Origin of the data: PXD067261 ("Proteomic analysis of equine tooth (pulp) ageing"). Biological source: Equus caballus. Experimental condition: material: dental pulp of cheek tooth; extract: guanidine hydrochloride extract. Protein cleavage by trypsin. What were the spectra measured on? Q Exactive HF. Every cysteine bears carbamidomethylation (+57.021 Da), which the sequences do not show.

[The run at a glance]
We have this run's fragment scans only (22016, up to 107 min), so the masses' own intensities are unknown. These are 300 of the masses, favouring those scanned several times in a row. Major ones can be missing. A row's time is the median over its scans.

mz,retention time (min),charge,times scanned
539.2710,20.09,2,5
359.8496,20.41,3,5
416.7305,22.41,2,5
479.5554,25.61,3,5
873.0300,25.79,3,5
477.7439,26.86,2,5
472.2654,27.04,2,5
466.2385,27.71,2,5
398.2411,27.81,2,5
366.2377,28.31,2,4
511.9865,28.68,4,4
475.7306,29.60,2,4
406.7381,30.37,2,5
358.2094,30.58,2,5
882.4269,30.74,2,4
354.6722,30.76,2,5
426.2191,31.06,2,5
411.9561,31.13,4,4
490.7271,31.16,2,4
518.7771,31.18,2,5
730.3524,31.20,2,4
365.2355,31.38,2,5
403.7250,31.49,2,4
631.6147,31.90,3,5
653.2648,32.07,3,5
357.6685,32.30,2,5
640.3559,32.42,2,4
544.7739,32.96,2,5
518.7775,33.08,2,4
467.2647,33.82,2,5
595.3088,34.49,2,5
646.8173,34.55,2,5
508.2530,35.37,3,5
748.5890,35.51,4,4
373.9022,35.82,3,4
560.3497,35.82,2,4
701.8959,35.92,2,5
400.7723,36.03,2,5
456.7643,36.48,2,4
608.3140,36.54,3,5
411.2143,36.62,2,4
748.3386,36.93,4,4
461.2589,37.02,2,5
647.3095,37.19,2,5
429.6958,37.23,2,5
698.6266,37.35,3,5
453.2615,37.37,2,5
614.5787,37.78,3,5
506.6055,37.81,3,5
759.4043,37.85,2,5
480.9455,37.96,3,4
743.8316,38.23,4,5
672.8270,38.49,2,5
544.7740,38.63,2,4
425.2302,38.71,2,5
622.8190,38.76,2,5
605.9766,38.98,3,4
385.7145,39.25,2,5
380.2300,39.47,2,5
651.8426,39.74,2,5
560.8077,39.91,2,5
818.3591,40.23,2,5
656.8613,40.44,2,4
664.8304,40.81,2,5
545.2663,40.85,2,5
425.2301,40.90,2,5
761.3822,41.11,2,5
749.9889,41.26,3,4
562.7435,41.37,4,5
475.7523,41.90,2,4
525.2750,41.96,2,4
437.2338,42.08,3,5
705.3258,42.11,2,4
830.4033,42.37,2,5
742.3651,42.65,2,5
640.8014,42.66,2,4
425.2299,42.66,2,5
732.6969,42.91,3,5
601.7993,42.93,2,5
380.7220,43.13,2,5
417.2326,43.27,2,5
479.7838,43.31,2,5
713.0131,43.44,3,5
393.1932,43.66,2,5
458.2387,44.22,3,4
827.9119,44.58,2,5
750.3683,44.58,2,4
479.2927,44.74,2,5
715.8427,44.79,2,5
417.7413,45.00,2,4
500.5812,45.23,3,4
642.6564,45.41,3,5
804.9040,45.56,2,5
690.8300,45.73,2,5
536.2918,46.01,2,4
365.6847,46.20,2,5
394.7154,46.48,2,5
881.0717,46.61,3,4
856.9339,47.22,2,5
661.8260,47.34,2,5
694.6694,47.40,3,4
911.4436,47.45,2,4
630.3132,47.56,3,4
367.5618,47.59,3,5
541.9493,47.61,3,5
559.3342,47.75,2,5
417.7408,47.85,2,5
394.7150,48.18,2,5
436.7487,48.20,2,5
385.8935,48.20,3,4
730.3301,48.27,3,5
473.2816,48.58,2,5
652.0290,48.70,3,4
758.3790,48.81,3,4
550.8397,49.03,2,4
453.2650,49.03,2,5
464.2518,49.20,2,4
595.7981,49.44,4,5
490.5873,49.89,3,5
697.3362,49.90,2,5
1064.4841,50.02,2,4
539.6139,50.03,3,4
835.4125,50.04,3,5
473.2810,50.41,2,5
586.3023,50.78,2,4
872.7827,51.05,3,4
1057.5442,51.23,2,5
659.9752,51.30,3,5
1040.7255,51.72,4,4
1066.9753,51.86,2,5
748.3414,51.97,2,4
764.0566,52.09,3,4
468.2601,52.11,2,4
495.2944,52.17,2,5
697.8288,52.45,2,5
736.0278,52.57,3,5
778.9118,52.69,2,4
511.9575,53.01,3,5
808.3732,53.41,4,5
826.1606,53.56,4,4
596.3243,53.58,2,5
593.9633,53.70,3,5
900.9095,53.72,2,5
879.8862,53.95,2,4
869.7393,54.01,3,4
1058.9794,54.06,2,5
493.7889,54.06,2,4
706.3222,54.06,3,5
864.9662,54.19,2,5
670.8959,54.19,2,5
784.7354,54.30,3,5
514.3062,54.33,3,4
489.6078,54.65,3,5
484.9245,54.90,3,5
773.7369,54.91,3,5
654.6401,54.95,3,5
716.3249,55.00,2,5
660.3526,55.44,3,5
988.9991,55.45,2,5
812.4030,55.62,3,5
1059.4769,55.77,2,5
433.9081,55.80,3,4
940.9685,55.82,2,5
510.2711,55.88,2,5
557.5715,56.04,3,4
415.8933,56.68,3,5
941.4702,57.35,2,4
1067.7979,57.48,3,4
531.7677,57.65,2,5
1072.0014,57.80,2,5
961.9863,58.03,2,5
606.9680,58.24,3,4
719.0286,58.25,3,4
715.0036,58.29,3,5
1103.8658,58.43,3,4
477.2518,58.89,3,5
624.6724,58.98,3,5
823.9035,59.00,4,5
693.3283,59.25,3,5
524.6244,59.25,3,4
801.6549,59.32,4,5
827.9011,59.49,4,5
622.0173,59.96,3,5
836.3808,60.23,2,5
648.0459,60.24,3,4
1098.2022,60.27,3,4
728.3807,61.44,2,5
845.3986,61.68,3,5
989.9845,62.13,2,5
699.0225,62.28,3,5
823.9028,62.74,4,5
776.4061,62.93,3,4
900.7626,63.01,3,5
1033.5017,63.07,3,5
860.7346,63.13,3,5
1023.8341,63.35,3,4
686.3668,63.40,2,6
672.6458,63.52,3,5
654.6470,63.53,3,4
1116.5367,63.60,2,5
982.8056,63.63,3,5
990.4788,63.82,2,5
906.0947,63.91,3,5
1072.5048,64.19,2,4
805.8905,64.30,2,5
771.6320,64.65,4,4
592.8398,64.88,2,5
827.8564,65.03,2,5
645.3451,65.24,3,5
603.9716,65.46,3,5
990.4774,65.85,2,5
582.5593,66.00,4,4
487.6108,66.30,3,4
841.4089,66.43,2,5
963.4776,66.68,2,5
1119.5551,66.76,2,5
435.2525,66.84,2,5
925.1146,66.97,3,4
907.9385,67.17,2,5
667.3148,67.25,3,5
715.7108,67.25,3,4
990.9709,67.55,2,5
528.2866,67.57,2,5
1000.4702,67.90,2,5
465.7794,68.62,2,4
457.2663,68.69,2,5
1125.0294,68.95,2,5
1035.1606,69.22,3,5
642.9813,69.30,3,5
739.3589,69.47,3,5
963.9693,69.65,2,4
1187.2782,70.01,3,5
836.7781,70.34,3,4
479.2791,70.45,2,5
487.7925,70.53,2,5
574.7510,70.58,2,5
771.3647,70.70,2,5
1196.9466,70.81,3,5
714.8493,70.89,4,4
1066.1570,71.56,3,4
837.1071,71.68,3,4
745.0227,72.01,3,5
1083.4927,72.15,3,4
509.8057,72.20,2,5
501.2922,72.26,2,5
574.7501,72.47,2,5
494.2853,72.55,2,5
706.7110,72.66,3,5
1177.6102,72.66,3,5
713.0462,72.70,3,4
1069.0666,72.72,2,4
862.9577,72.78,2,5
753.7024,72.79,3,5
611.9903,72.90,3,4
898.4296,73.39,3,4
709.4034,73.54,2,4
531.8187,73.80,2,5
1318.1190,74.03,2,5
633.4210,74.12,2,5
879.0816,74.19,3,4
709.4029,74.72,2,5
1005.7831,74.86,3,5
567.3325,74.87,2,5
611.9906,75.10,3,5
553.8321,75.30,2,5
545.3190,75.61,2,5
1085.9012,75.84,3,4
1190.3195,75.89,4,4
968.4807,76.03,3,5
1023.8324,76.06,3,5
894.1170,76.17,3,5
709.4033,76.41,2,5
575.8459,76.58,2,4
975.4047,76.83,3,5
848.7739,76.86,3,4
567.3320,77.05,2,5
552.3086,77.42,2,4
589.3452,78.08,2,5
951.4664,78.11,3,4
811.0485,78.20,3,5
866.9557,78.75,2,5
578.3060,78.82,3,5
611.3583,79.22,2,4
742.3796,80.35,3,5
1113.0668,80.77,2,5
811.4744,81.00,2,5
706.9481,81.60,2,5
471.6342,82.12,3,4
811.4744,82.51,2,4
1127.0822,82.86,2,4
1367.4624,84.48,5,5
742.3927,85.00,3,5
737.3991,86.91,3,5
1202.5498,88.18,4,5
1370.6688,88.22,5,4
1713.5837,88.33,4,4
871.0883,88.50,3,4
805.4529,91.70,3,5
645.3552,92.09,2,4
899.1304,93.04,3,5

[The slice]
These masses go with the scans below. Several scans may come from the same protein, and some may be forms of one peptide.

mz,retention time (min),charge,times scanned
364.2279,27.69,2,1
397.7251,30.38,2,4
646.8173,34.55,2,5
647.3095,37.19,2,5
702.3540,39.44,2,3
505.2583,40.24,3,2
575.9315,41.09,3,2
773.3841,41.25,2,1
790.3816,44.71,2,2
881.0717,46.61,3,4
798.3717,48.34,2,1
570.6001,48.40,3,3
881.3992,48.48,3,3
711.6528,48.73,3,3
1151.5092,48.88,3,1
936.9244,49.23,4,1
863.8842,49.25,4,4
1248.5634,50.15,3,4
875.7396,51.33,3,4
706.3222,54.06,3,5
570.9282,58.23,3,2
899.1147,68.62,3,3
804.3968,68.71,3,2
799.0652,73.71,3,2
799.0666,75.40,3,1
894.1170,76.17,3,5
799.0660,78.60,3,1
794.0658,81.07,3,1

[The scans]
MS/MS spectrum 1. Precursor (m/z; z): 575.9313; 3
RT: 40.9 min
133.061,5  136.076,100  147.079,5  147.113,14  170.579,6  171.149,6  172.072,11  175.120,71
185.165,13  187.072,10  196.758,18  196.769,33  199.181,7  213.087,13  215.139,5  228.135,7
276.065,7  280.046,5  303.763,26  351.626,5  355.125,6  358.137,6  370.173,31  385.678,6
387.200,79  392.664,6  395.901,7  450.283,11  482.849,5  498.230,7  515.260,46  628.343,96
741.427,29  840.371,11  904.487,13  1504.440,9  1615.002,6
Peak labels:
  175.120 y1
  387.200 y3
  515.260 y4
  628.343 y5
  741.427 y6
  904.487 y7
  172.072 b2
  358.137 b4
  370.173 y3-NH3
  498.230 y4-NH3
  187.072 GE internal
  213.087 PD internal
  136.076 imm Y
Peptide candidates:
1. NGGETSEM[+15.9949]YLIQPDR 99%
Source protein: Fibrinogen beta chain (FGB, F6PH38)

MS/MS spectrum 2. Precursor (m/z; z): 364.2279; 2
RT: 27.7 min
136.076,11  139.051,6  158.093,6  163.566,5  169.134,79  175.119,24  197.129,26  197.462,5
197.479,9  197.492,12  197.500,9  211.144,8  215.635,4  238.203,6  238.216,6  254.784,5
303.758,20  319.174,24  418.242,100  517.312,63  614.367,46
Peak labels:
  175.119 y1
  319.174 y3
  418.242 y4
  517.312 y5
  614.367 y6
  211.144 b2
  158.093 y1-NH3
  169.134 PV-CO internal
  197.129 PV internal
Peptide candidates:
1. IPVVSGR 99%
Source protein: Fibrinogen beta chain (FGB, F6PH38)

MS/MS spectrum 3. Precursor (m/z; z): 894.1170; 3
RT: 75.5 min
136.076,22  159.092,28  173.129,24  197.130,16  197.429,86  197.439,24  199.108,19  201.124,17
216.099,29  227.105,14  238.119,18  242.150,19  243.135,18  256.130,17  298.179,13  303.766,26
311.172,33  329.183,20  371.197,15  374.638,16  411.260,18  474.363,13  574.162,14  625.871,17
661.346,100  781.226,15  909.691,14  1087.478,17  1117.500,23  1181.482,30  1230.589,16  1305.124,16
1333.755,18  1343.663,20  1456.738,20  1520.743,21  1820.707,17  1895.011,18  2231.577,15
Peak labels:
  661.346 y5
  1181.482 y9
  1520.743 y12
  201.124 b2
  329.183 b3
  1117.500 y9-CH4SO
  1343.663 y11-CH4SO
  1456.738 y12-CH4SO
  311.172 b3-H2O
  173.129 a2
  238.119 GPT-H2O internal
  256.130 GPT internal
  298.179 PTV internal
  411.260 PTVL internal
  159.092 imm W
Peptide candidates:
1. ISQLTMMGPTVLLIEM[+15.9949]EDWRGDK selected as M+1 60%
Source protein: Fibrinogen beta chain (FGB, F6PH38), if the peptide is right

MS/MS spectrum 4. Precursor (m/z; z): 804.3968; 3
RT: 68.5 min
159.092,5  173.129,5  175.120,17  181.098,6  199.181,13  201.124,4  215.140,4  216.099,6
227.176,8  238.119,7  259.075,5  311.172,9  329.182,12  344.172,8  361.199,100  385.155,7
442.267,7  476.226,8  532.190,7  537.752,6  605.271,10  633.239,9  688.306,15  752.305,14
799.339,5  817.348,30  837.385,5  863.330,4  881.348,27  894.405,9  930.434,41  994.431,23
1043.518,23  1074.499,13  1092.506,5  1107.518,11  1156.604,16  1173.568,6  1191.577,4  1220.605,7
Peak labels:
  175.120 y1
  361.199 y2
  476.226 y3
  605.271 y4
  752.305 y5
  881.348 y6
  994.431 y7
  1107.518 y8
  1220.605 y9
  201.124 b2
  329.182 b3
  442.267 b4
  837.385 b7
  894.405 b8
  1092.506 b10
  1191.577 b11
  344.172 y2-NH3
  688.306 y5-CH4SO
  817.348 y6-CH4SO
  863.330 y6-H2O
  930.434 y7-CH4SO
  1043.518 y8-CH4SO
  1156.604 y9-CH4SO
  311.172 b3-H2O
  1074.499 b10-H2O
  1173.568 b11-H2O
  173.129 a2
  199.181 LL-CO internal
  215.140 LT internal
  216.099 SQ internal
  227.176 LL internal
  159.092 imm W
Peptide candidates:
1. ISQLTMM[+31.9898]GPTVLLIEM[+15.9949]EDWR 50%
2. ISQLTM[+31.9898]MGPTVLLIEM[+15.9949]EDWR 40%
Source protein: Fibrinogen beta chain (FGB, F6PH38)

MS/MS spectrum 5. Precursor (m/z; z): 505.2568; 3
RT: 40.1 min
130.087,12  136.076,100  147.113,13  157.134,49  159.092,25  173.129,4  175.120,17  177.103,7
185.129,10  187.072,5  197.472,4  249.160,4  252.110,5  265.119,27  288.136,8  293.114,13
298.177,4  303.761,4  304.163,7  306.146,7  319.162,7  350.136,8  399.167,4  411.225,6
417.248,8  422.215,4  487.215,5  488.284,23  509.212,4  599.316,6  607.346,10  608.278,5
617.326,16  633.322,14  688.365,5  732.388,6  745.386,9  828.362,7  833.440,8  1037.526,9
Peak labels:
  147.113 y1
  319.162 y3
  633.322 y6
  732.388 y7
  833.440 y8
  1037.526 y10
  185.129 b2
  130.087 y1-NH3
  487.215 y5-H2O
  157.134 a2
  187.072 EG internal
  265.119 YE-CO internal
  288.136 GFT-H2O internal
  293.114 YE internal
  306.146 GFT internal
  350.136 YEG internal
  136.076 imm Y
Peptide candidates:
1. ALYEGFTVKGEGDK 99%
Source protein: Fibrinogen beta chain (FGB, F6PH38)

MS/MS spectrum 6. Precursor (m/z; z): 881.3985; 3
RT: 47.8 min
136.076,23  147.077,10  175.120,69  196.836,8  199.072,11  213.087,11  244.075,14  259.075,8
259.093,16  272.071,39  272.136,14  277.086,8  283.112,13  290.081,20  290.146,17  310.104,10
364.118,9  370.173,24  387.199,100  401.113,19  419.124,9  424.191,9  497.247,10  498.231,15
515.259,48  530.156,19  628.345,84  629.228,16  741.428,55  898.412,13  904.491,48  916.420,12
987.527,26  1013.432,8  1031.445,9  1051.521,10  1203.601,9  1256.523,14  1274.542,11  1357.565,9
Relative to scan 1, this peptide measures about 916.40 Da heavier. Recurring here: scan 1's y1, y3, y4, y5, y6 and y7. Moved by the same mass: scan 1's b4 to 1274.542 (b11 here).
Peak labels:
  175.120 y1
  290.146 y2
  387.199 y3
  515.259 y4
  628.345 y5
  741.428 y6
  904.491 y7
  1051.521 y8
  290.081 b2
  419.124 b3
  916.420 b7
  1031.445 b8
  1274.542 b11
  272.136 y2-H2O
  370.173 y3-NH3
  497.247 y4-H2O
  498.231 y4-NH3
  987.527 y8-CH4SO
  1203.601 y10-CH4SO
  272.071 b2-H2O
  401.113 b3-H2O
  530.156 b4-H2O
  629.228 b5-H2O
  898.412 b7-H2O
  1013.432 b8-H2O
  1256.523 b11-H2O
  1357.565 b12-H2O
  213.087 PD internal
  259.075 EM[+15.9949]-H2O internal
  259.093 EE internal
  277.086 EM[+15.9949] internal
  364.118 SEM[+15.9949] internal
  424.191 M[+15.9949]YL internal
  136.076 imm Y
Peptide candidates:
1. ECEEVIRN[+0.9840]GGETSEM[+15.9949]YLIQPDR 98%
Source protein: Fibrinogen beta chain (FGB, F6PH38)

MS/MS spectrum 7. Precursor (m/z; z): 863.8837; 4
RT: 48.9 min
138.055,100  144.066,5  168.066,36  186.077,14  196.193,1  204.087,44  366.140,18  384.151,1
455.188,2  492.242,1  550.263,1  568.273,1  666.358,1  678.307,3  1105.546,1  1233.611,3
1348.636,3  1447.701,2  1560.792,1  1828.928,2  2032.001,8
Peak labels: none made
Peptide candidates: no peptide assigned

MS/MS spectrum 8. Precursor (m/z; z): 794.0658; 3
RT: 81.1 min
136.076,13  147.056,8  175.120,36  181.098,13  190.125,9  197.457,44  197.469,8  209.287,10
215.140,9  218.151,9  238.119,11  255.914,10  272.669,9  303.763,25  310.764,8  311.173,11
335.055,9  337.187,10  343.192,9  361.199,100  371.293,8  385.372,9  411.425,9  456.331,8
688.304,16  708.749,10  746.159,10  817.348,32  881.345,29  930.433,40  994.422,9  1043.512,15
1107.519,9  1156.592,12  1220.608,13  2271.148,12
Peak labels:
  175.120 y1
  361.199 y2
  881.345 y6
  994.422 y7
  1107.519 y8
  1220.608 y9
  343.192 y2-H2O
  688.304 y5-CH4SO
  817.348 y6-CH4SO
  930.433 y7-CH4SO
  1043.512 y8-CH4SO
  311.173 b3-H2O
Peptide candidates:
1. ISQLTMMGPTVLLIEM[+15.9949]EDWR selected as M+1 90%
Source protein: Fibrinogen beta chain (FGB, F6PH38)

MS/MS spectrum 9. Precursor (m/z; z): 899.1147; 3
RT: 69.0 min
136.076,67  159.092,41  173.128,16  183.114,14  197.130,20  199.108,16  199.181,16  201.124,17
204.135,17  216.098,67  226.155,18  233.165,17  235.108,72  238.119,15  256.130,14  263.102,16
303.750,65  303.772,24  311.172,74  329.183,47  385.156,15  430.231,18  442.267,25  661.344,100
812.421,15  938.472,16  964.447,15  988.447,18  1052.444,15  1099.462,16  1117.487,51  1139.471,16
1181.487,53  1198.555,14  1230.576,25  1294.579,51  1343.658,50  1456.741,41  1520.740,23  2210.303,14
Peak labels:
  661.344 y5
  1052.444 y8
  1181.487 y9
  1294.579 y10
  1520.740 y12
  201.124 b2
  329.183 b3
  442.267 b4
  988.447 y8-CH4SO
  1117.487 y9-CH4SO
  1230.576 y10-CH4SO
  1343.658 y11-CH4SO
  1456.741 y12-CH4SO
  183.114 b2-H2O
  311.172 b3-H2O
  173.128 a2
  238.119 GPT-H2O internal
  256.130 GPT internal
  430.231 SQLT internal
  159.092 imm W
Peptide candidates:
1. ISQLTM[+15.9949]MGPTVLLIEM[+15.9949]EDWRGDK 50%
2. ISQLTMM[+15.9949]GPTVLLIEM[+15.9949]EDWRGDK 35%
Source protein: Fibrinogen beta chain (FGB, F6PH38)

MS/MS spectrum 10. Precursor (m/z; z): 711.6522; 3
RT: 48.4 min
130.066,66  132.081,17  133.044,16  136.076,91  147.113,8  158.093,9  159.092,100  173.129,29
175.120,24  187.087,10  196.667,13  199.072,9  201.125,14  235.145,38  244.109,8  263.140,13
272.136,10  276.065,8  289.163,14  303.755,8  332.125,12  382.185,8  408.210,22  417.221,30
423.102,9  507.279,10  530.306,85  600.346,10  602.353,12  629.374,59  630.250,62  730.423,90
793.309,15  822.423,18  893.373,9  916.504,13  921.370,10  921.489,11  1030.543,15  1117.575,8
Peak labels:
  175.120 y1
  289.163 y2
  417.221 y3
  530.306 y4
  629.374 y5
  730.423 y6
  916.504 y7
  1030.543 y9
  1117.575 y10
  263.140 b2
  158.093 y1-NH3
  272.136 y2-NH3
  235.145 a2
  173.129 TV-CO internal
  201.125 TV internal
  244.109 GW internal
  276.065 CD internal
  423.102 CDM[+15.9949] internal
  133.044 imm C(cam)
  136.076 imm Y
  159.092 imm W
Peptide candidates:
1. VYCDM[+15.9949]TTESGGWTVIQNR 99%
Source protein: Fibrinogen beta chain (FGB, F6PH38)

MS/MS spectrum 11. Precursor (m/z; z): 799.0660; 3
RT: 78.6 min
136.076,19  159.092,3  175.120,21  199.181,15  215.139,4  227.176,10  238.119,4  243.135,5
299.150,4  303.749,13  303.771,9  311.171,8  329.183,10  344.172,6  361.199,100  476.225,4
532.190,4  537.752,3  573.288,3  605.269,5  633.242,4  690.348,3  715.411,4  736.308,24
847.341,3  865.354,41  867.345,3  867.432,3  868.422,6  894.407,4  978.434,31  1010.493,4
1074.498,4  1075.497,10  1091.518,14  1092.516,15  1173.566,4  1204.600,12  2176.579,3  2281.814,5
Peak labels:
  175.120 y1
  361.199 y2
  476.225 y3
  605.269 y4
  736.308 y5
  865.354 y6
  978.434 y7
  1091.518 y8
  1204.600 y9
  329.183 b3
  690.348 b6
  894.407 b8
  1092.516 b10
  344.172 y2-NH3
  847.341 y6-H2O
  537.752 y8-NH3++
  311.171 b3-H2O
  1074.498 b10-H2O
  1173.566 b11-H2O
  199.181 LL-CO internal
  215.139 LT internal
  227.176 LL internal
  243.135 IE internal
  159.092 imm W
Peptide candidates:
1. ISQLTM[+15.9949]M[+15.9949]GPTVLLIEMEDWR 99%
Source protein: Fibrinogen beta chain (FGB, F6PH38)

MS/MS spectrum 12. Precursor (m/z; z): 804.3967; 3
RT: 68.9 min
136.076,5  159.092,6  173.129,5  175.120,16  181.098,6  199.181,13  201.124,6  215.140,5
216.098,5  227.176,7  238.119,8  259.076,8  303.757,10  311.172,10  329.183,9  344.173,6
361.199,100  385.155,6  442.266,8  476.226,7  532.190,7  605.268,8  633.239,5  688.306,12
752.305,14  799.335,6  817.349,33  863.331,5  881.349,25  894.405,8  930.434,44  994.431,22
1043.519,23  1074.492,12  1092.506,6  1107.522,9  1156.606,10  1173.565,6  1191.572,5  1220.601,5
Peak labels:
  175.120 y1
  361.199 y2
  476.226 y3
  605.268 y4
  752.305 y5
  881.349 y6
  994.431 y7
  1107.522 y8
  1220.601 y9
  201.124 b2
  329.183 b3
  442.266 b4
  894.405 b8
  1092.506 b10
  1191.572 b11
  344.173 y2-NH3
  688.306 y5-CH4SO
  817.349 y6-CH4SO
  863.331 y6-H2O
  930.434 y7-CH4SO
  1043.519 y8-CH4SO
  1156.606 y9-CH4SO
  311.172 b3-H2O
  1074.492 b10-H2O
  1173.565 b11-H2O
  173.129 a2
  199.181 LL-CO internal
  215.140 LT internal
  216.098 SQ internal
  227.176 LL internal
  159.092 imm W
Peptide candidates:
1. ISQLTMM[+31.9898]GPTVLLIEM[+15.9949]EDWR 45%
2. ISQLTM[+31.9898]MGPTVLLIEM[+15.9949]EDWR 40%
Source protein: Fibrinogen beta chain (FGB, F6PH38)

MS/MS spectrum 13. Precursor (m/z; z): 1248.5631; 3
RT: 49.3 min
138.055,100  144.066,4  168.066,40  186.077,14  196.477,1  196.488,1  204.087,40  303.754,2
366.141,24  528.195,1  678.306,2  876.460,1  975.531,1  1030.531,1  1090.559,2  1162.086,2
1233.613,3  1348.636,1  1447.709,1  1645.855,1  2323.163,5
Peak labels: none made
Peptide candidates: no peptide assigned

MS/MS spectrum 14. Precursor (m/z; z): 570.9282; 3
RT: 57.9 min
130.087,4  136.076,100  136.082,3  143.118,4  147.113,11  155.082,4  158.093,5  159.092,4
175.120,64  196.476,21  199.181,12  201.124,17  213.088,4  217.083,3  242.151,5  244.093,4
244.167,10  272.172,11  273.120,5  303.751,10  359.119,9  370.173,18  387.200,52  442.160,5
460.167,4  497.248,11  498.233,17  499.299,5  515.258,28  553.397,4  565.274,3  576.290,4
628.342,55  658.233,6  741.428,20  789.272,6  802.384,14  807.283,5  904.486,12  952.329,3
Relative to scan 1, the neutral mass is about 15.01 Da lighter. Recurring here: scan 1's y1, y3, y4, y5, y6 and y7.
Peak labels:
  175.120 y1
  387.200 y3
  515.258 y4
  628.342 y5
  741.428 y6
  904.486 y7
  359.119 b4
  460.167 b5
  807.283 b8
  158.093 y1-NH3
  273.120 y2-NH3
  370.173 y3-NH3
  497.248 y4-H2O
  498.233 y4-NH3
  442.160 b5-H2O
  658.233 b7-H2O
  789.272 b8-H2O
  952.329 b9-H2O
  213.088 PD internal
  217.083 SE internal
  242.151 IQ internal
  244.093 GGE internal
  136.076 imm Y
Peptide candidates:
1. N[+0.9840]GGETSEMYLIQPDR 98%
Source protein: Fibrinogen beta chain (FGB, F6PH38)

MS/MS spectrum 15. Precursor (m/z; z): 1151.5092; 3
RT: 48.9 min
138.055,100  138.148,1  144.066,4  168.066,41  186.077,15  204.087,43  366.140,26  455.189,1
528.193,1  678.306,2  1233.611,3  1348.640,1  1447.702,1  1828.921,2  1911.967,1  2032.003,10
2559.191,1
Peak labels: none made
Peptide candidates: none found

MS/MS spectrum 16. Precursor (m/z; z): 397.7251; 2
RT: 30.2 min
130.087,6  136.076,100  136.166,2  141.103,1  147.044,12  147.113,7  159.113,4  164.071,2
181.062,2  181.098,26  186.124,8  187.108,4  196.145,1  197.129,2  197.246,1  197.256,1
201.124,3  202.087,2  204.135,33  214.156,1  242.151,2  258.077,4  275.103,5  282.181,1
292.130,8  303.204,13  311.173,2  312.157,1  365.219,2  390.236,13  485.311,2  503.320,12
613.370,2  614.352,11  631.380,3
Peak labels:
  147.113 y1
  204.135 y2
  303.204 y3
  390.236 y4
  503.320 y5
  631.380 y6
  292.130 b2
  130.087 y1-NH3
  186.124 y2-H2O
  187.108 y2-NH3
  485.311 y5-H2O
  613.370 y6-H2O
  614.352 y6-NH3
  275.103 b2-NH3
  201.124 LS internal
  214.156 QL-CO internal
  242.151 QL internal
  136.076 imm Y
Peptide candidates:
1. YQLSVGK 99%
Source protein: Fibrinogen beta chain (FGB, F6PH38)

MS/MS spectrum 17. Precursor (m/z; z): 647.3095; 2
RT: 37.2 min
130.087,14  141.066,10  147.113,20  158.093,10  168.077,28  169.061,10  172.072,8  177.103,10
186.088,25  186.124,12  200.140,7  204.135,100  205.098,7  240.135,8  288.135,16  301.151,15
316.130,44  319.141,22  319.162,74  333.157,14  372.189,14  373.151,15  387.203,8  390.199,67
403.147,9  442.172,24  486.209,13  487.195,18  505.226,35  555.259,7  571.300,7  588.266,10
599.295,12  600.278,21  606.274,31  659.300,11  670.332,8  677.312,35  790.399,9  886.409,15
Peak labels:
  147.113 y1
  204.135 y2
  319.162 y3
  390.199 y4
  505.226 y5
  606.274 y6
  677.312 y7
  790.399 y8
  186.088 b2
  333.157 b3
  130.087 y1-NH3
  186.124 y2-H2O
  301.151 y3-H2O
  372.189 y4-H2O
  588.266 y6-H2O
  659.300 y7-H2O
  168.077 b2-H2O
  169.061 b2-NH3
  316.130 b3-NH3
  373.151 b4-NH3
  486.209 b5-H2O
  487.195 b5-NH3
  599.295 b6-H2O
  600.278 b6-NH3
  670.332 b7-H2O
  886.409 b9-H2O
  158.093 a2
  172.072 GN internal
  177.103 GF-CO internal
  205.098 GF internal
  319.141 FGN internal
  403.147 TN[+0.9840]AD internal
Peptide candidates:
1. QGFGNIATN[+0.9840]ADGK 99%
Source protein: Fibrinogen beta chain (FGB, F6PH38)

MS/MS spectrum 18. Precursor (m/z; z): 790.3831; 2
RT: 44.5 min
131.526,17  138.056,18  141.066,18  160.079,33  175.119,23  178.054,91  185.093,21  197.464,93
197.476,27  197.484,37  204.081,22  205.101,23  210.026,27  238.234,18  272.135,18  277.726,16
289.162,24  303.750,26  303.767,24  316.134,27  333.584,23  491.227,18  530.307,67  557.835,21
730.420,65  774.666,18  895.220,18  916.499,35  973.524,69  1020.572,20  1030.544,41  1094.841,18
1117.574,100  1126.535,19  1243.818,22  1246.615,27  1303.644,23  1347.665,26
Against scan 10, the neutral mass is about 553.18 Da lighter. Shared peaks include scan 10's y1, y2, y4, y6, y7, y9 and y10.
Peak labels:
  175.119 y1
  289.162 y2
  530.307 y4
  730.420 y6
  916.499 y7
  973.524 y8
  1030.544 y9
  1117.574 y10
  1246.615 y11
  1347.665 y12
  272.135 y2-NH3
  316.134 b3-H2O
  205.101 a2
Peptide candidates:
1. MTTESGGWTVIQNR 99%
Source protein: Fibrinogen beta chain (FGB, F6PH38)

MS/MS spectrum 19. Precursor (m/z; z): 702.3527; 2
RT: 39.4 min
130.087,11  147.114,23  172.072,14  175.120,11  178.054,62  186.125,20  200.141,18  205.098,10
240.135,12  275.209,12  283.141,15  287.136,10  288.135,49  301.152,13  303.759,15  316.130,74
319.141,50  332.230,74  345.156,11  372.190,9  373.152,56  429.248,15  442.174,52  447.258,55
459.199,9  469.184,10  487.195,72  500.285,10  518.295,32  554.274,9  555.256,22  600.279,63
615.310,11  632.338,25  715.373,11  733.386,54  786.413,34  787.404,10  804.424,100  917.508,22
Peak labels:
  147.114 y1
  275.209 y2
  332.230 y3
  447.258 y4
  518.295 y5
  632.338 y6
  733.386 y7
  804.424 y8
  917.508 y9
  316.130 b3
  373.152 b4
  487.195 b5
  600.279 b6
  130.087 y1-NH3
  429.248 y4-H2O
  500.285 y5-H2O
  615.310 y6-NH3
  715.373 y7-H2O
  786.413 y8-H2O
  787.404 y8-NH3
  469.184 b5-H2O
  288.135 a3
  345.156 a4
  459.199 a5
  172.072 GN internal
  186.125 GK internal
  205.098 GF internal
  287.136 ATN internal
  301.152 DGK internal
  319.141 FGN internal
  372.190 ADGK internal
Peptide candidates:
1. [-17.0265]-QGFGNIATNADGKK 99%
Source protein: Fibrinogen beta chain (FGB, F6PH38)

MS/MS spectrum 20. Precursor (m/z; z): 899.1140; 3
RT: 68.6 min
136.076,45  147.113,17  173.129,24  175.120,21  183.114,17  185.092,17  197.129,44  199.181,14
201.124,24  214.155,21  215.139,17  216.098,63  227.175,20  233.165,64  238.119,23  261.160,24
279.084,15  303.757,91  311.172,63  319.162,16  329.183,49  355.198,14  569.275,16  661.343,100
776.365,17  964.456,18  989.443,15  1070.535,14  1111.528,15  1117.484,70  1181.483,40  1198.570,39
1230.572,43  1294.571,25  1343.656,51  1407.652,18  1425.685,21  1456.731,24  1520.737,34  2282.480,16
Against scan 11, the neutral mass is about 300.14 Da heavier. Recurring here: scan 11's b3. Moved by the same mass: scan 11's y2 to 661.343 (y5 here), y3 to 776.365 (y6 here).
Peak labels:
  147.113 y1
  319.162 y3
  661.343 y5
  776.365 y6
  1181.483 y9
  1294.571 y10
  1407.652 y11
  1520.737 y12
  201.124 b2
  329.183 b3
  1117.484 y9-CH4SO
  1230.572 y10-CH4SO
  1343.656 y11-CH4SO
  183.114 b2-H2O
  311.172 b3-H2O
  173.129 a2
  355.198 GPTV internal
Peptide candidates:
1. ISQLTM[+15.9949]MGPTVLLIEM[+15.9949]EDWRGDK 55%
2. ISQLTMM[+15.9949]GPTVLLIEM[+15.9949]EDWRGDK 35%
Source protein: Fibrinogen beta chain (FGB, F6PH38)

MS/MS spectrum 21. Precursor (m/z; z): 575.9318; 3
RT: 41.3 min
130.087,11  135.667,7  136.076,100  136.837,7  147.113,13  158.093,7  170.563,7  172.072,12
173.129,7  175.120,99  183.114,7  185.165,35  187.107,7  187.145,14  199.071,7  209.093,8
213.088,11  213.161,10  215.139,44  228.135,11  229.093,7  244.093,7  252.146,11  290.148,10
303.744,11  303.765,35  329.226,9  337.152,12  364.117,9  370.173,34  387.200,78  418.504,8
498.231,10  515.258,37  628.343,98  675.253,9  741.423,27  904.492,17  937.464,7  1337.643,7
Same precursor as scan 1 and at about the same time. The peaks in common include scan 1's b2, y1, y3, y4, y5, y6 and y7.
Peak labels:
  175.120 y1
  290.148 y2
  387.200 y3
  515.258 y4
  628.343 y5
  741.423 y6
  904.492 y7
  172.072 b2
  229.093 b3
  158.093 y1-NH3
  370.173 y3-NH3
  498.231 y4-NH3
  213.088 PD internal
  244.093 GGE internal
  364.117 SEM[+15.9949] internal
  136.076 imm Y
Peptide candidates:
1. NGGETSEM[+15.9949]YLIQPDR 99%
Source protein: Fibrinogen beta chain (FGB, F6PH38)

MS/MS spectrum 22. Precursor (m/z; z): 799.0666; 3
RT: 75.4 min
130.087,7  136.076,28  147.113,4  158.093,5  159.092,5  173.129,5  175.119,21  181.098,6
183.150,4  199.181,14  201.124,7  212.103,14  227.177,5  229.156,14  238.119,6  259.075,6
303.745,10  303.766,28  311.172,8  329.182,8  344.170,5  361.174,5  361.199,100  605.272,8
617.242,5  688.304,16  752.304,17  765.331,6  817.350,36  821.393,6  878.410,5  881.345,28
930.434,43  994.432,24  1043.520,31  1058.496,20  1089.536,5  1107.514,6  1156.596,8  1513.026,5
The same precursor as scan 11, but 3 min earlier. A modification may sit on another residue here, which would move the fragments between the two sites. The peaks in common include scan 11's b3, y1, y2 and y4.
Peak labels:
  175.119 y1
  361.199 y2
  605.272 y4
  752.304 y5
  881.345 y6
  994.432 y7
  1107.514 y8
  201.124 b2
  329.182 b3
  821.393 b7
  878.410 b8
  158.093 y1-NH3
  344.170 y2-NH3
  688.304 y5-CH4SO
  817.350 y6-CH4SO
  930.434 y7-CH4SO
  1043.520 y8-CH4SO
  1156.596 y9-CH4SO
  311.172 b3-H2O
  1058.496 b10-H2O
  173.129 a2
  199.181 LL-CO internal
  227.177 LL internal
  159.092 imm W
Peptide candidates:
1. ISQLTMM[+15.9949]GPTVLLIEM[+15.9949]EDWR 50%
2. ISQLTM[+15.9949]MGPTVLLIEM[+15.9949]EDWR 45%
Source protein: Fibrinogen beta chain (FGB, F6PH38)

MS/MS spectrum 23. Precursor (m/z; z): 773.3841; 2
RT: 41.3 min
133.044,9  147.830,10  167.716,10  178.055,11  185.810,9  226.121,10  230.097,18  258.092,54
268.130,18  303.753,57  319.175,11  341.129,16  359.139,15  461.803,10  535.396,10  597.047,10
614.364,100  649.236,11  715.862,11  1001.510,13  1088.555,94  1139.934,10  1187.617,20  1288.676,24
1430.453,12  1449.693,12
Peak labels:
  319.175 y3
  614.364 y6
  1001.510 y9
  1088.555 y10
  1187.617 y11
  1288.676 y12
  258.092 b2
  359.139 b3
  341.129 b3-H2O
  230.097 a2
  133.044 imm C(cam)
Peptide candidates:
1. PCTVSCNIPVVSGR 90%
Source protein: Fibrinogen beta chain (FGB, F6PH38)

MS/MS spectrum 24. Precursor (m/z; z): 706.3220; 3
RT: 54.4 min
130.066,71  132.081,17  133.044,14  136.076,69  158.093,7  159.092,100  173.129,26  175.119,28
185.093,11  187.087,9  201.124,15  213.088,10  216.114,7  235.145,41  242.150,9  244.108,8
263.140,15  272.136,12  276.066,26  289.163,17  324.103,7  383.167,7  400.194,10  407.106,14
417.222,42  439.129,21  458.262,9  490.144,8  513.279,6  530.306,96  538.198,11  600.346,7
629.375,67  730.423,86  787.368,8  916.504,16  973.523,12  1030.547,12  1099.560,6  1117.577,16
Compared with scan 10, the neutral mass is about 15.99 Da lighter. The peaks in common include scan 10's y2, y3, y4, y5, y6, y7, y9 and y10.
Peak labels:
  175.119 y1
  289.163 y2
  417.222 y3
  530.306 y4
  629.375 y5
  730.423 y6
  916.504 y7
  973.523 y8
  1030.547 y9
  1117.577 y10
  263.140 b2
  538.198 b4
  158.093 y1-NH3
  272.136 y2-NH3
  400.194 y3-NH3
  513.279 y4-NH3
  1099.560 y10-H2O
  235.145 a2
  173.129 TV-CO internal
  201.124 TV internal
  216.114 GW-CO internal
  242.150 IQ internal
  244.108 GW internal
  276.066 CD internal
  324.103 YC internal
  407.106 CDM internal
  439.129 YCD internal
  133.044 imm C(cam)
  136.076 imm Y
  159.092 imm W
Peptide candidates:
1. VYCDMTTESGGWTVIQNR 99%
Source protein: Fibrinogen beta chain (FGB, F6PH38)

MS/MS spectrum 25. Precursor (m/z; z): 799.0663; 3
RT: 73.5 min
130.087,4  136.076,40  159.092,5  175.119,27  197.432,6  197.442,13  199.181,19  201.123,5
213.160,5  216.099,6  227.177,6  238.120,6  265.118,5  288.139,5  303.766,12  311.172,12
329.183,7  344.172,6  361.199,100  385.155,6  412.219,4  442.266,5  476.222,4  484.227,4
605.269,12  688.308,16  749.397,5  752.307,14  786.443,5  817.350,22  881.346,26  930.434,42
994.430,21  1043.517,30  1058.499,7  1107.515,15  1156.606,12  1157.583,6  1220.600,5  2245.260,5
Same precursor as scan 11, but 5 min earlier. A modification may sit on another residue here, which would move the fragments between the two sites. Recurring here: that scan's b3, y1, y2, y3 and y4.
Peak labels:
  175.119 y1
  361.199 y2
  476.222 y3
  605.269 y4
  752.307 y5
  881.346 y6
  994.430 y7
  1107.515 y8
  1220.600 y9
  201.123 b2
  329.183 b3
  442.266 b4
  344.172 y2-NH3
  688.308 y5-CH4SO
  817.350 y6-CH4SO
  930.434 y7-CH4SO
  1043.517 y8-CH4SO
  1156.606 y9-CH4SO
  311.172 b3-H2O
  1058.499 b10-H2O
  199.181 LL-CO internal
  213.160 VL internal
  216.099 SQ internal
  227.177 LL internal
  159.092 imm W
Peptide candidates:
1. ISQLTMM[+15.9949]GPTVLLIEM[+15.9949]EDWR 50%
2. ISQLTM[+15.9949]MGPTVLLIEM[+15.9949]EDWR 45%
Source protein: Fibrinogen beta chain (FGB, F6PH38)

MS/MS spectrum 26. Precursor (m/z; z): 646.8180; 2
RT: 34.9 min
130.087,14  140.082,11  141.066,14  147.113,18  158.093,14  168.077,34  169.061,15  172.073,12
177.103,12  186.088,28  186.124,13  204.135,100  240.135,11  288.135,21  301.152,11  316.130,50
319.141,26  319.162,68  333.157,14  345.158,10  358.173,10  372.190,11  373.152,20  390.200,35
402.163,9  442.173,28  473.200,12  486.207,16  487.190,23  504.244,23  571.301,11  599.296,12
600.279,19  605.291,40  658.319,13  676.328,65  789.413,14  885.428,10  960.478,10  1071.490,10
Relative to scan 17, this peptide measures about 0.98 Da lighter. Recurring here: scan 17's b2, b3, y1, y2, y3 and y4. Moved by the same mass: that scan's y5 to 504.244, y6 to 605.291, y7 to 676.328, y8 to 789.413.
Peak labels:
  147.113 y1
  204.135 y2
  319.162 y3
  390.200 y4
  504.244 y5
  605.291 y6
  676.328 y7
  789.413 y8
  960.478 y10
  186.088 b2
  333.157 b3
  130.087 y1-NH3
  186.124 y2-H2O
  301.152 y3-H2O
  372.190 y4-H2O
  658.319 y7-H2O
  168.077 b2-H2O
  169.061 b2-NH3
  316.130 b3-NH3
  373.152 b4-NH3
  486.207 b5-H2O
  487.190 b5-NH3
  599.296 b6-H2O
  600.279 b6-NH3
  885.428 b9-H2O
  1071.490 b11-H2O
  158.093 a2
  172.073 GN internal
  319.141 FGN internal
  358.173 ATNA internal
  402.163 TNAD internal
Peptide candidates:
1. QGFGNIATNADGK 99%
Source protein: Fibrinogen beta chain (FGB, F6PH38)

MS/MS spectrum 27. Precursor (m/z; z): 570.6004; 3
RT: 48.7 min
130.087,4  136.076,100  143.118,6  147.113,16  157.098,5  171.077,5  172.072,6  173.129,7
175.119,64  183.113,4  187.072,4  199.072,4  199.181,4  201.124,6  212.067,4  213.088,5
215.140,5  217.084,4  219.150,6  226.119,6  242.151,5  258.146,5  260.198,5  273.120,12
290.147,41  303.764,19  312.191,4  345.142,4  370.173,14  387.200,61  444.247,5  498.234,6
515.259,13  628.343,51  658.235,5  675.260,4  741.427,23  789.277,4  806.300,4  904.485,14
Against scan 14, this peptide measures about 0.98 Da lighter. The peaks in common include scan 14's y1, y3, y4, y5, y6 and y7. Shifted by that mass: that scan's b8 to 806.300.
Peak labels:
  175.119 y1
  290.147 y2
  387.200 y3
  515.259 y4
  628.343 y5
  741.427 y6
  904.485 y7
  172.072 b2
  675.260 b7
  806.300 b8
  273.120 y2-NH3
  370.173 y3-NH3
  498.234 y4-NH3
  212.067 b3-NH3
  658.235 b7-NH3
  789.277 b8-NH3
  187.072 GE internal
  199.072 SE-H2O internal
  213.088 PD internal
  217.084 SE internal
  226.119 QP internal
  242.151 IQ internal
  345.142 GGET internal
  136.076 imm Y
Peptide candidates:
1. NGGETSEMYLIQPDR 99%
Source protein: Fibrinogen beta chain (FGB, F6PH38)

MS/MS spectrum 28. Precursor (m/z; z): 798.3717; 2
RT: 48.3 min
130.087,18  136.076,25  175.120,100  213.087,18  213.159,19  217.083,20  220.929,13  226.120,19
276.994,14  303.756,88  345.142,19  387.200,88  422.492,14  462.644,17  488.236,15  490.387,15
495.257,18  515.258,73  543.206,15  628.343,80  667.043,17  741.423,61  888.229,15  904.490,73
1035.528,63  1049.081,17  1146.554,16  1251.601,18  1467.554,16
Against scan 27, this peptide measures about 114.05 Da lighter. The peaks in common include that scan's y1, y3, y4, y5, y6 and y7.
Peak labels:
  175.120 y1
  387.200 y3
  515.258 y4
  628.343 y5
  741.423 y6
  904.490 y7
  1035.528 y8
  1251.601 y10
  345.142 b4
  1146.554 y9-H2O
  543.206 b6-H2O
  213.087 PD internal
  217.083 SE internal
  226.120 QP internal
  136.076 imm Y
Peptide candidates:
1. GGETSEMYLIQPDR 99%
Source protein: Fibrinogen beta chain (FGB, F6PH38)

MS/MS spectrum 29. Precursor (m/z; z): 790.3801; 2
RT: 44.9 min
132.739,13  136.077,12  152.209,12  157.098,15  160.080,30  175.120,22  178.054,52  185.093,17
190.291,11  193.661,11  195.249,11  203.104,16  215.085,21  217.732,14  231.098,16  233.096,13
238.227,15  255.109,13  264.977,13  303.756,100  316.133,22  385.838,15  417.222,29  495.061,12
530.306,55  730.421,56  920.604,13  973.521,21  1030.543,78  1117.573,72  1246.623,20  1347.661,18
The same precursor as scan 18 and at about the same time. The peaks in common include that scan's y1, y4, y6, y8, y9, y10, y11 and y12.
Peak labels:
  175.120 y1
  417.222 y3
  530.306 y4
  730.421 y6
  973.521 y8
  1030.543 y9
  1117.573 y10
  1246.623 y11
  1347.661 y12
  233.096 b2
  215.085 b2-H2O
  316.133 b3-H2O
  185.093 TT-H2O internal
  203.104 TT internal
  231.098 TE internal
Peptide candidates:
1. MTTESGGWTVIQNR 99%
Source protein: Fibrinogen beta chain (FGB, F6PH38)

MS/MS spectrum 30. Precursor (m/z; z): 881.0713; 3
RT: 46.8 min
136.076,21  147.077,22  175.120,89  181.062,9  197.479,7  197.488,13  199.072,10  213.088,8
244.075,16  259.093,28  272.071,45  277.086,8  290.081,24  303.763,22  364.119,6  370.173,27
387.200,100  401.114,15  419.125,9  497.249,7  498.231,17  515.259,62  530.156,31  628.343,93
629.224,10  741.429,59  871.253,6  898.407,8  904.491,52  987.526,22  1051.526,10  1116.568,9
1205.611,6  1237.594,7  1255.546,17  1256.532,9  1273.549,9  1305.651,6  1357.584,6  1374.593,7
Compared with scan 6, this peptide measures about 0.98 Da lighter. The peaks in common include that scan's b3, y1, y3, y4, y5, y6, y7 and y8. Shifted by that mass: that scan's b11 to 1273.549.
Peak labels:
  175.120 y1
  387.200 y3
  515.259 y4
  628.343 y5
  741.429 y6
  904.491 y7
  1051.526 y8
  290.081 b2
  419.125 b3
  1273.549 b11
  1374.593 b12
  370.173 y3-NH3
  497.249 y4-H2O
  498.231 y4-NH3
  987.526 y8-CH4SO
  1116.568 y9-CH4SO
  272.071 b2-H2O
  401.114 b3-H2O
  530.156 b4-H2O
  629.224 b5-H2O
  898.407 b7-H2O
  1255.546 b11-H2O
  1256.532 b11-NH3
  1357.584 b12-NH3
  213.088 PD internal
  259.093 EE internal
  277.086 EM[+15.9949] internal
  364.119 SEM[+15.9949] internal
  136.076 imm Y
Peptide candidates:
1. ECEEVIRNGGETSEM[+15.9949]YLIQPDR 99%
Source protein: Fibrinogen beta chain (FGB, F6PH38)

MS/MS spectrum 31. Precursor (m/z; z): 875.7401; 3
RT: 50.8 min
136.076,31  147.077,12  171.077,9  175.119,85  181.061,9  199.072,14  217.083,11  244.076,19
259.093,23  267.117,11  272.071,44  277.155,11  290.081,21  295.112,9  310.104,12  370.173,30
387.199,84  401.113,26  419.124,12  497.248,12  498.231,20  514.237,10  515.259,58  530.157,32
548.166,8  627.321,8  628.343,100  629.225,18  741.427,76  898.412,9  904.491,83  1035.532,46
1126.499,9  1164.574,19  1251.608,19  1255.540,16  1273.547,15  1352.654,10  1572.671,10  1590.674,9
Against scan 30, this peptide measures about 15.99 Da lighter. Shared peaks include scan 30's b3, b11, y1, y3, y4, y5, y6 and y7. Shifted by that mass: that scan's y8 to 1035.532.
Peak labels:
  175.119 y1
  387.199 y3
  515.259 y4
  628.343 y5
  741.427 y6
  904.491 y7
  1035.532 y8
  1164.574 y9
  1251.608 y10
  1352.654 y11
  290.081 b2
  419.124 b3
  548.166 b4
  1273.547 b11
  1590.674 b14
  370.173 y3-NH3
  497.248 y4-H2O
  498.231 y4-NH3
  272.071 b2-H2O
  401.113 b3-H2O
  530.157 b4-H2O
  629.225 b5-H2O
  898.412 b7-H2O
  1126.499 b10-H2O
  1255.540 b11-H2O
  1572.671 b14-H2O
  199.072 SE-H2O internal
  217.083 SE internal
  259.093 EE internal
  267.117 MY-CO internal
  277.155 YL internal
  295.112 MY internal
  136.076 imm Y
Peptide candidates:
1. ECEEVIRNGGETSEMYLIQPDR 99%
Source protein: Fibrinogen beta chain (FGB, F6PH38)

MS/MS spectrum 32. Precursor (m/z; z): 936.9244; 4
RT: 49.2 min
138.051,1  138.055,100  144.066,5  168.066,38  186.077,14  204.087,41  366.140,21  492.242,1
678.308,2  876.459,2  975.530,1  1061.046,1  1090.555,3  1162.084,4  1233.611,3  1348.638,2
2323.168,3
Peak labels: none made
Peptide candidates: no confident match

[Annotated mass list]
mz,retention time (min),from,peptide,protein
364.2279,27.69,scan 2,IPVVSGR,FGB
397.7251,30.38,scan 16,YQLSVGK,FGB
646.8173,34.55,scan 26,QGFGNIATNADGK,FGB
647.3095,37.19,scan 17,QGFGNIATN[+0.9840]ADGK,FGB
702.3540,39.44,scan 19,[-17.0265]-QGFGNIATNADGKK,FGB
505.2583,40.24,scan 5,ALYEGFTVKGEGDK,FGB
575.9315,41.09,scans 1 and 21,NGGETSEM[+15.9949]YLIQPDR,FGB
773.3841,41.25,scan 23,PCTVSCNIPVVSGR,FGB
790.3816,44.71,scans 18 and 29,MTTESGGWTVIQNR,FGB
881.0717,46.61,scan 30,ECEEVIRNGGETSEM[+15.9949]YLIQPDR,FGB
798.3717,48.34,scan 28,GGETSEMYLIQPDR,FGB
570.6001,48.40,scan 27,NGGETSEMYLIQPDR,FGB
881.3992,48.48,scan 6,ECEEVIRN[+0.9840]GGETSEM[+15.9949]YLIQPDR,FGB
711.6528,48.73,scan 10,VYCDM[+15.9949]TTESGGWTVIQNR,FGB
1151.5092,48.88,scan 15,unknown,-
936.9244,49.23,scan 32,unknown,-
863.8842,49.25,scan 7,unknown,-
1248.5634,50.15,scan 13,unknown,-
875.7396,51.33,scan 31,ECEEVIRNGGETSEMYLIQPDR,FGB
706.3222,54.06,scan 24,VYCDMTTESGGWTVIQNR,FGB
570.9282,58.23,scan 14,N[+0.9840]GGETSEMYLIQPDR,FGB
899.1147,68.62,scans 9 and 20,ISQLTM[+15.9949]MGPTVLLIEM[+15.9949]EDWRGDK (site uncertain),FGB
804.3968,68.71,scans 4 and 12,ISQLTMM[+31.9898]GPTVLLIEM[+15.9949]EDWR (site uncertain),FGB
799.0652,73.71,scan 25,ISQLTMM[+15.9949]GPTVLLIEM[+15.9949]EDWR (site uncertain),FGB
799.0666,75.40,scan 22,ISQLTMM[+15.9949]GPTVLLIEM[+15.9949]EDWR (site uncertain),FGB
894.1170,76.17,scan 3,ISQLTMMGPTVLLIEM[+15.9949]EDWRGDK selected as M+1 (uncertain),"FGB, if the peptide is right"
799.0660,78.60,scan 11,ISQLTM[+15.9949]M[+15.9949]GPTVLLIEMEDWR,FGB
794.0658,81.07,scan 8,ISQLTMMGPTVLLIEM[+15.9949]EDWR selected as M+1,FGB

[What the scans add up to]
- Scans 1, 2, 4, 5, 6, 8, 9, 10, 11, 12, 14, 16, 17, 18, 19, 20, 21, 22, 23, 24, 25, 26, 27, 28, 29, 30 and 31: 13 peptides of Fibrinogen beta chain (FGB, F6PH38). These scans cover residues 230-265, 272-289, 305-318, 333-355 and 358-378 of its 495 residues. Scan 3 may belong here too.